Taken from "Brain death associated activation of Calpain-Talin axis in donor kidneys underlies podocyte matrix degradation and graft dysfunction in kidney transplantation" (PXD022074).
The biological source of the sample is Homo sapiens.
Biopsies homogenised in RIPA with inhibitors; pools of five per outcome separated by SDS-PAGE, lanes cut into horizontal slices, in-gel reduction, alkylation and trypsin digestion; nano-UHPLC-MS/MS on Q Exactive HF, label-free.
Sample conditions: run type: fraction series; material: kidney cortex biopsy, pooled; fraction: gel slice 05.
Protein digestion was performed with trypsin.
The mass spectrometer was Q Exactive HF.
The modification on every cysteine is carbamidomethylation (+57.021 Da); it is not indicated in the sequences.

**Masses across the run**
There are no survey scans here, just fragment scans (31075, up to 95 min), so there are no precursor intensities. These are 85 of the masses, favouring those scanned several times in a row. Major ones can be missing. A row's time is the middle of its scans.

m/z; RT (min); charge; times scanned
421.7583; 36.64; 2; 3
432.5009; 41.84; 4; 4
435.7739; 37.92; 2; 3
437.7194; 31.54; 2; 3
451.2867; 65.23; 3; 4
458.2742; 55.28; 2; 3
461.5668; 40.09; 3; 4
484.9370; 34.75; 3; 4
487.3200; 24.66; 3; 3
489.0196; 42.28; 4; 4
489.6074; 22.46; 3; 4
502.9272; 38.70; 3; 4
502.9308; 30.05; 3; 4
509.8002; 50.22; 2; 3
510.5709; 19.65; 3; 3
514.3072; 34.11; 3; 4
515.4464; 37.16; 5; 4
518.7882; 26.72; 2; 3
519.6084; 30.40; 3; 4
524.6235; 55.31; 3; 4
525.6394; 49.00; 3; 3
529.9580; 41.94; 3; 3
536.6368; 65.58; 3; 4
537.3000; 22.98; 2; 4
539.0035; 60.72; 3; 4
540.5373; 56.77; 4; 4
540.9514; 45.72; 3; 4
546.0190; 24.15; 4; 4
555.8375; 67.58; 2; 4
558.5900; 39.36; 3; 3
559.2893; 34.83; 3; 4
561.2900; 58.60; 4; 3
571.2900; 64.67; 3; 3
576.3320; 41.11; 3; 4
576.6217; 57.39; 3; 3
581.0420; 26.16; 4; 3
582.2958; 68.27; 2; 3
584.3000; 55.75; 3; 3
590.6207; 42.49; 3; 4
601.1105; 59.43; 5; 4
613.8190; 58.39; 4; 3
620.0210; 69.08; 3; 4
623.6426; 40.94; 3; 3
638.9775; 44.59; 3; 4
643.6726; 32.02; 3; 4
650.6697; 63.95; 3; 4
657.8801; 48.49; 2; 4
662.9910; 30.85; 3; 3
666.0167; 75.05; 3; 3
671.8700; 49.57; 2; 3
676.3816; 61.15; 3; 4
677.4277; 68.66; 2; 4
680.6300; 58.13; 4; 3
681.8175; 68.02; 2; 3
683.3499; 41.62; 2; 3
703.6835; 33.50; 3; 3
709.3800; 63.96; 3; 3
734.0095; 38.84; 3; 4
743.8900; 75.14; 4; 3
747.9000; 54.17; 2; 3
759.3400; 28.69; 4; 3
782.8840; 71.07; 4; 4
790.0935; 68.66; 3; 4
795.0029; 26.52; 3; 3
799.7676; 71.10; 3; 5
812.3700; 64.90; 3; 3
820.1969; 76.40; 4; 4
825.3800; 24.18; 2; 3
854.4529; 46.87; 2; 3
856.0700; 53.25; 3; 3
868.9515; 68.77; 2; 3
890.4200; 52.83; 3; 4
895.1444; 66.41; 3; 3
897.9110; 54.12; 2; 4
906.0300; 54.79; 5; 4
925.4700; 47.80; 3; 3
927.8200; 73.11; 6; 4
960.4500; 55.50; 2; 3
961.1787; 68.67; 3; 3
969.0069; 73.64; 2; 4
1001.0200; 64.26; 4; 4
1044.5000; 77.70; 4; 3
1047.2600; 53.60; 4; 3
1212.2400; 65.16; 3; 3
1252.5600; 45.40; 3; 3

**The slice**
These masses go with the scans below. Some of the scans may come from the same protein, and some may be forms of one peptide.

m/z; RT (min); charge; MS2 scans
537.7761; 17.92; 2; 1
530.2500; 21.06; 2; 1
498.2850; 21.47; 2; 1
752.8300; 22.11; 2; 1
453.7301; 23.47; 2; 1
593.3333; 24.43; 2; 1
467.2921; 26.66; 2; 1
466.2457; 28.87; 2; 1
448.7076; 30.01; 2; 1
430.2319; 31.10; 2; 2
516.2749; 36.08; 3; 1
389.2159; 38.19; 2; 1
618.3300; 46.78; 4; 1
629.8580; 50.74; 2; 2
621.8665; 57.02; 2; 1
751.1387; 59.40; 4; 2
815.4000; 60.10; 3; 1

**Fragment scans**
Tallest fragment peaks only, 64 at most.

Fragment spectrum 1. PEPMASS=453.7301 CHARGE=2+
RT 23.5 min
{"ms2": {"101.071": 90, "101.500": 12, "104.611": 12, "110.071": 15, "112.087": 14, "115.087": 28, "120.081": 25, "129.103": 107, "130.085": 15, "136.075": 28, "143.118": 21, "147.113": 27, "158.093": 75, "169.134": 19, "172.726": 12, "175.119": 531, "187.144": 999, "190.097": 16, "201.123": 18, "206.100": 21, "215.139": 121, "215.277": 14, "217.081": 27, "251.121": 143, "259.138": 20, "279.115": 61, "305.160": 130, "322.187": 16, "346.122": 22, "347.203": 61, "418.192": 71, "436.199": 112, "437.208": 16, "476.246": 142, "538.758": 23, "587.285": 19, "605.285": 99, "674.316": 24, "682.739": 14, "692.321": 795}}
Candidate peptides:
1. TLSEEATR: 99%
Fragment matches:
y1 175.119
y3 347.203
y4 476.246
y5 605.285
y6 692.321
b2 215.139
y1-NH3 158.093
y2-NH3 259.138
y6-H2O 674.316
a2 187.144
internal LS 201.123
internal SE 217.081
internal SEE 346.122
immonium R-NH3 112.087

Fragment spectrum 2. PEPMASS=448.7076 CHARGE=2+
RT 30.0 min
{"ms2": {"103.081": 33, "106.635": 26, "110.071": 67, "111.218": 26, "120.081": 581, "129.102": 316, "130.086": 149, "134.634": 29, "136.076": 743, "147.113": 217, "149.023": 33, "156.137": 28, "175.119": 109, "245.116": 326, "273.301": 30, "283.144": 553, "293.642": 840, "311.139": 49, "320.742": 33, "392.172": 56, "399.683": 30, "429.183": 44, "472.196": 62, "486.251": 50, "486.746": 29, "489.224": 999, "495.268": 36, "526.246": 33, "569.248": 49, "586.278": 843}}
Candidate peptides:
1. FYPPGCR: 95%
Fragment matches:
y1 175.119
y3 392.172
y4 489.224
y4²⁺ 245.116
y5 586.278
y5²⁺ 293.642
b2 311.139
y4-NH3 472.196
y5-NH3 569.248
a2 283.144
immonium F 120.081
immonium Y 136.076

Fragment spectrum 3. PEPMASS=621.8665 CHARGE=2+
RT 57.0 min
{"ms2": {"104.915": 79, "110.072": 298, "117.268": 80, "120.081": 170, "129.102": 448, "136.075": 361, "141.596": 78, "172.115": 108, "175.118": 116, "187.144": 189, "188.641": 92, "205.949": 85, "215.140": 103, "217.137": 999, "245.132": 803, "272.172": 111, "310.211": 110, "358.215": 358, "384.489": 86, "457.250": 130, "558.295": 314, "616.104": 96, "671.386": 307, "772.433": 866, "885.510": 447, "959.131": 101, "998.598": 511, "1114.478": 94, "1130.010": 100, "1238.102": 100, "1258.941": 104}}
Candidate peptides:
1. MILLTLTGQPR: 99%
Fragment matches:
y1 175.118
y2 272.172
y4 457.250
y5 558.295
y6 671.386
y7 772.433
y8 885.510
y9 998.598
b2 245.132
b3 358.215
a2 217.137
internal LT-CO 187.144
internal LT 215.140

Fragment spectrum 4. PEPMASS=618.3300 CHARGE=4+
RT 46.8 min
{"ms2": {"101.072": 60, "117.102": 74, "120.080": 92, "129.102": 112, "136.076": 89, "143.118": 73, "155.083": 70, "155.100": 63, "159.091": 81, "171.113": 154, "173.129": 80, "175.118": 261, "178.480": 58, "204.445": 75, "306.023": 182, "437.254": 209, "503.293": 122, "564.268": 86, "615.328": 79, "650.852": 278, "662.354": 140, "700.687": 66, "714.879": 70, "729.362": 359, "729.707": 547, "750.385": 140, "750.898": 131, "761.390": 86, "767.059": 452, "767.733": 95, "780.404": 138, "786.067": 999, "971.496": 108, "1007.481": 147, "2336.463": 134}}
Candidate peptides:
1. LGLSDREAQAQALQDRVDSLQR via the M+1 peak: 90%
Fragment matches:
y1 175.118
y4 503.293
y7²⁺ 437.254
y10²⁺ 615.328
y11²⁺ 650.852
y12²⁺ 714.879
y13²⁺ 750.385
y19³⁺ 729.362
y20³⁺ 767.059
y21³⁺ 786.067
b2 171.113
y8-NH3 971.496
a2 143.118
immonium Q 101.072

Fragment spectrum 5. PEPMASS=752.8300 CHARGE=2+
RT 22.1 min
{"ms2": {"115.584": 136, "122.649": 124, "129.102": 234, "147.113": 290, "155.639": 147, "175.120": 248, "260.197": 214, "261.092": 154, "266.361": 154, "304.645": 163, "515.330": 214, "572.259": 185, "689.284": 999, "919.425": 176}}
Candidate peptides:
1. METSHNQCQELK: 90%
Fragment matches:
y1 147.113
y2 260.197
y7 919.425
y9²⁺ 572.259
b2 261.092
y1-H2O 129.102

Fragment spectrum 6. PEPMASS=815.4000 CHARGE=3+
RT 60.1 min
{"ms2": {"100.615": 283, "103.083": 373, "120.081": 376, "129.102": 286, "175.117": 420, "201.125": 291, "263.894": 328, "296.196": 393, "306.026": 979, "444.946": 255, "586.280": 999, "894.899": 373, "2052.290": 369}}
Candidate peptides:
1. LSLLEVGCGTGANFKFYPPGCR via the M+1 peak: 60%
Fragment matches:
y1 175.117
y5 586.280
y16²⁺ 894.899
b2 201.125
b3-H2O 296.196
immonium F 120.081

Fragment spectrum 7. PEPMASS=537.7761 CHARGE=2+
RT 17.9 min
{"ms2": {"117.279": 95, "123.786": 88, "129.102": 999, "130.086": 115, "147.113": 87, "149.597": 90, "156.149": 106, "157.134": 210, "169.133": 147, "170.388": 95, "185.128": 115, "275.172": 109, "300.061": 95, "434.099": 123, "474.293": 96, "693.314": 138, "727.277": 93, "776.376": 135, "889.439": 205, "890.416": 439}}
Candidate peptides:
1. LANEDKEQK: 99%
Fragment matches:
y1 147.113
y2 275.172
y6 776.376
y7 890.416
b2 185.128
y1-H2O 129.102
y1-NH3 130.086
a2 157.134

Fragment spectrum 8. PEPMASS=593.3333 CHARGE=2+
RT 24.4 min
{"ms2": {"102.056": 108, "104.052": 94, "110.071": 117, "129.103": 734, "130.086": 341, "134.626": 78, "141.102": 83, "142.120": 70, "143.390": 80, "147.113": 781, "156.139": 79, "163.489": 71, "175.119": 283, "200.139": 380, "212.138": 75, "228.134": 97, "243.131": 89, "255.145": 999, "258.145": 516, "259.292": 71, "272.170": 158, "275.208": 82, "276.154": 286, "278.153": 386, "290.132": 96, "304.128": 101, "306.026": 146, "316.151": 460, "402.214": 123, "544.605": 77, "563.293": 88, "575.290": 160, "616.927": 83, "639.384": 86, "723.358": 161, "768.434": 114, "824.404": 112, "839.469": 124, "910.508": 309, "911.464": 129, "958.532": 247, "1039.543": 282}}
Candidate peptides:
1. LRQQLEAAEK: 99%
Fragment matches:
y1 147.113
y2 276.154
b5 639.384
b6 768.434
b7 839.469
b8 910.508
b9 1039.543
y1-H2O 129.103
y1-NH3 130.086
y2-H2O 258.145
immonium E 102.056

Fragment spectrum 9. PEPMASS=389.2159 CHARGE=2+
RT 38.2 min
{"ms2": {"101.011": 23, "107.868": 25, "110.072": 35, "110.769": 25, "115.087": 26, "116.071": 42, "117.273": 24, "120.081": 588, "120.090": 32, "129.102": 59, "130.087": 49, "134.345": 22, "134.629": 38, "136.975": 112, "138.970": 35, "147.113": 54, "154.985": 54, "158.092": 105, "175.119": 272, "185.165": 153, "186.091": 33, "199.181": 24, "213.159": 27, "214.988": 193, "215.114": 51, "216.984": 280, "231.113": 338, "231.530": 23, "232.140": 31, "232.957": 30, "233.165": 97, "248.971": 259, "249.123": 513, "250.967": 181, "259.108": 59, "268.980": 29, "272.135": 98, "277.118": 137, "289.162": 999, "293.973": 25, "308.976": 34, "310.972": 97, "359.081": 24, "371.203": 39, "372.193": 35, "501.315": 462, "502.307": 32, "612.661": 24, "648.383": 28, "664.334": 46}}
Candidate peptides:
1. EFLVGGR: 99%
Fragment matches:
y1 175.119
y2 232.140
y3 289.162
y5 501.315
y6 648.383
b2 277.118
y1-NH3 158.092
y2-NH3 215.114
y3-NH3 272.135
y4-NH3 371.203
b2-H2O 259.108
b3-H2O 372.193
a2 249.123
internal LV-CO 185.165
internal LV 213.159
immonium F 120.081

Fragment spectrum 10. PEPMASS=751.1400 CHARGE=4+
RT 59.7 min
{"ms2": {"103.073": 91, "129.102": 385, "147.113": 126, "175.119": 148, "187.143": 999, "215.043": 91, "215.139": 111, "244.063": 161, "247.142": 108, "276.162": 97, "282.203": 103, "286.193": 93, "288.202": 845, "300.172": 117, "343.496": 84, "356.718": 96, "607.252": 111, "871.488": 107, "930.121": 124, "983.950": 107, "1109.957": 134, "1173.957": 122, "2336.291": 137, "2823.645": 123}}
Candidate peptides: no peptide assigned

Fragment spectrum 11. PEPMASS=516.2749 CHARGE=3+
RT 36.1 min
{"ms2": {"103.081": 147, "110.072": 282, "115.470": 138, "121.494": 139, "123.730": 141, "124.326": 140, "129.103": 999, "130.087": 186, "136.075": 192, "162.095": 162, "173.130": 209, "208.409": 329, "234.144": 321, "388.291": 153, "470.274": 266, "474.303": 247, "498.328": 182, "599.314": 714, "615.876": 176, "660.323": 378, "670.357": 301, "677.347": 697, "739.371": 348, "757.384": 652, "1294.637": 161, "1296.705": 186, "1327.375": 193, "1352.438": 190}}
Candidate peptides:
1. LRAEEASLQDSLSK: 90%
Fragment matches:
y2 234.144
y6 677.347
b4 470.274
b5 599.314
b6 670.357
b7 757.384
y1-H2O 129.103
y1-NH3 130.087
y6-NH3 660.323
b7-H2O 739.371

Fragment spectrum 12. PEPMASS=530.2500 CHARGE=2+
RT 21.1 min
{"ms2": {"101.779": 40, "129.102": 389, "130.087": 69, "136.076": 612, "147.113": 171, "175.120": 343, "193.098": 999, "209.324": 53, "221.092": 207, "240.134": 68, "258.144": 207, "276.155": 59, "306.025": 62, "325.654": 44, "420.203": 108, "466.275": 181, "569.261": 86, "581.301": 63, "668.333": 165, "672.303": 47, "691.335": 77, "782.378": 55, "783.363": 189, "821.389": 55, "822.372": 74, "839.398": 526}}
Candidate peptides:
1. GYGNSDYKR: 90%
Fragment matches:
y1 175.120
y3 466.275
y4 581.301
y5 668.333
y6 782.378
y7 839.398
y7²⁺ 420.203
b2 221.092
y7-H2O 821.389
y7-NH3 822.372
a2 193.098
immonium Y 136.076

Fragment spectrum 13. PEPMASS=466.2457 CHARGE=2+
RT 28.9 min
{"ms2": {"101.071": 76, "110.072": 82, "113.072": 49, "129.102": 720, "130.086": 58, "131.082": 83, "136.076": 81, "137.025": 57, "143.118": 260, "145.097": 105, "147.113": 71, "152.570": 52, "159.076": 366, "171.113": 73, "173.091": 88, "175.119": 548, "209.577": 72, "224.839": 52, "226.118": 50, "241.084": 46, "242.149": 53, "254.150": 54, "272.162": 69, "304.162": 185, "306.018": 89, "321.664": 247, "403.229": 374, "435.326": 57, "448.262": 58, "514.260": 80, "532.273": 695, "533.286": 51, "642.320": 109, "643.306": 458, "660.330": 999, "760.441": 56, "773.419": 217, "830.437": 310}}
Candidate peptides:
1. TGLQEVER: 99%
Fragment matches:
y1 175.119
y2 304.162
y3 403.229
y4 532.273
y5 660.330
y6 773.419
y7 830.437
b2 159.076
b3 272.162
y4-H2O 514.260
y5-H2O 642.320
y5-NH3 643.306
y5-H2O²⁺ 321.664
b3-H2O 254.150
a2 131.082
internal GL-CO 143.118
internal GL 171.113
internal LQ 242.149
immonium Q 101.071

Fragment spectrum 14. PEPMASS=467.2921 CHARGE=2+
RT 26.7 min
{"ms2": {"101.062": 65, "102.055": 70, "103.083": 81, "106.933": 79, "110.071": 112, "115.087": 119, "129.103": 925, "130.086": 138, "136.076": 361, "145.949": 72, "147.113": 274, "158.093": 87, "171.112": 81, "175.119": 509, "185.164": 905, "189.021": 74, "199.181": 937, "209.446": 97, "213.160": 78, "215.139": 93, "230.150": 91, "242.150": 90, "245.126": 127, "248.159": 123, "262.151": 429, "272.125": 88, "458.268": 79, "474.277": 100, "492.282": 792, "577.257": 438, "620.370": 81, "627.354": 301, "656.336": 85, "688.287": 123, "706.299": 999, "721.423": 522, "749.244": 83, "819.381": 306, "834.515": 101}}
Candidate peptides:
1. VITKPFTK: 99%
Fragment matches:
y1 147.113
y2 248.159
y4 492.282
y5 620.370
y6 721.423
y7 834.515
b2 213.160
y1-H2O 129.103
y1-NH3 130.086
y2-H2O 230.150
y4-H2O 474.277
a2 185.164

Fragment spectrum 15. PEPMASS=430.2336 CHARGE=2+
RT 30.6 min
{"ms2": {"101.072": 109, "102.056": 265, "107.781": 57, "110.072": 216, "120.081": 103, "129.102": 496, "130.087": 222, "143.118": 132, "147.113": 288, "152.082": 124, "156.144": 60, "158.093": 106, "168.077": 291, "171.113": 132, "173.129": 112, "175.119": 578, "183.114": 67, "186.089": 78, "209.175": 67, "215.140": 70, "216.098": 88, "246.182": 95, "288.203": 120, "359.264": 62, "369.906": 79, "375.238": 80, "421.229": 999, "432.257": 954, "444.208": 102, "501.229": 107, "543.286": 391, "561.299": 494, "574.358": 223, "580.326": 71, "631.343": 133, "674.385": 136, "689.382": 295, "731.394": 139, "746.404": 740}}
Candidate peptides:
1. QGLEGSLR: 99%
Fragment matches:
y1 175.119
y2 288.203
y3 375.238
y4 432.257
y5 561.299
y6 674.385
b2 186.089
y5-H2O 543.286
b2-H2O 168.077
a1 101.072
a2 158.093
parent-H2O²⁺ 421.229
internal GL-CO 143.118
internal GL 171.113
immonium E 102.056

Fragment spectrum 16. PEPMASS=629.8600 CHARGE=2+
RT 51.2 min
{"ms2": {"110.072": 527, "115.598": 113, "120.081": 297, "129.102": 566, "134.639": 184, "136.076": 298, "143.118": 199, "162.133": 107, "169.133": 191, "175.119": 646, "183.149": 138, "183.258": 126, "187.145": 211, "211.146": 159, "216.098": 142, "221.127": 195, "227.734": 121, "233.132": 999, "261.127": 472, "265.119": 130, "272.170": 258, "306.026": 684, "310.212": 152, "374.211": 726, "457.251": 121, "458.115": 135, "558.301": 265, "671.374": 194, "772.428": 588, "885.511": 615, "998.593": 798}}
Compared with scan 3, the neutral mass is about 15.99 Da heavier. Shared peaks include scan 3's y1, y2, y4, y5, y6, y7, y8 and y9. Shifted by that mass: that scan's b3 to 374.211.
Candidate peptides:
1. M[Oxidation]ILLTLTGQPR: 90%
Fragment matches:
y1 175.119
y2 272.170
y4 457.251
y5 558.301
y6 671.374
y7 772.428
y8 885.511
y9 998.593
b2 261.127
b3 374.211
b3-CH4SO 310.212
a2 233.132

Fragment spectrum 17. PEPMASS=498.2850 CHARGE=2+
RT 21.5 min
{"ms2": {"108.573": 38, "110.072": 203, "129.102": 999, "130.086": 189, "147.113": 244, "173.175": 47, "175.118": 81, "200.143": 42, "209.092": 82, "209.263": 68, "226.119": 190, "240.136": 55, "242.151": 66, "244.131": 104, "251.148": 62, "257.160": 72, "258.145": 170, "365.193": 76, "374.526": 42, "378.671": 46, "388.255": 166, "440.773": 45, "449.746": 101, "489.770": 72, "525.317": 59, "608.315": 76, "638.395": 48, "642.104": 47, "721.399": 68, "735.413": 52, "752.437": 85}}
Candidate peptides:
1. DKNLHLQK: 99%
Fragment matches:
y1 147.113
y3 388.255
y4 525.317
y5 638.395
y6 752.437
y7²⁺ 440.773
b2 244.131
b5 608.315
b6 721.399
y1-H2O 129.102
y1-NH3 130.086
y2-H2O 257.160
y2-NH3 258.145
y6-NH3 735.413
b2-H2O 226.119
parent-NH3²⁺ 489.770
internal LQ 242.151
internal LH 251.148
internal NLH 365.193
immonium H 110.072

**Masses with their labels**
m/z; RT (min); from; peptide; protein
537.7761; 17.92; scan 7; LANEDKEQK; CROCC
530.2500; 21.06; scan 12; GYGNSDYKR; C5
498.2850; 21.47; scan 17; DKNLHLQK; CROCC
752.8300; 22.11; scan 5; METSHNQCQELK; CLIP1
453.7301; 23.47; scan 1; TLSEEATR; CROCC
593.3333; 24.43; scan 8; LRQQLEAAEK; CLIP1
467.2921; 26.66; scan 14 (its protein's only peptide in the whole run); VITKPFTK; SLC34A2 (rests on one peptide)
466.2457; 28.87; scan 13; TGLQEVER; CROCC
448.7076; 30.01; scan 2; FYPPGCR; TMT1A (or a close relative)
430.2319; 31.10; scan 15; QGLEGSLR; CROCC
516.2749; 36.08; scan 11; LRAEEASLQDSLSK; CROCC (or a close relative)
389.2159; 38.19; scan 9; EFLVGGR; SLC5A12
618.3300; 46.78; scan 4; LGLSDREAQAQALQDRVDSLQR via the M+1 peak; CROCC
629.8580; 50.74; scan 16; M[Oxidation]ILLTLTGQPR; MT-ND5
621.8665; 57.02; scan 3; MILLTLTGQPR; MT-ND5
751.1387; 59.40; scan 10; unlabelled; -
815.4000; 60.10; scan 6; LSLLEVGCGTGANFKFYPPGCR via the M+1 peak (uncertain); TMT1A, if the peptide is right

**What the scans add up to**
- Scans 1, 4, 7, 11, 13, 15 and 17: 7 peptides of Rootletin (CROCC, Q5TZA2). These scans cover residues 727-740, 802-809, 894-901, 1238-1246, 1266-1273, 1670-1691 and 1747-1754 of its 2017 residues. 1 of the peptides could also come from a close relative.
- Scans 5 and 8: 2 peptides of CAP-Gly domain-containing linker protein 1 (CLIP1, P30622). These scans cover residues 793-802 and 1015-1026 of its 1438 residues.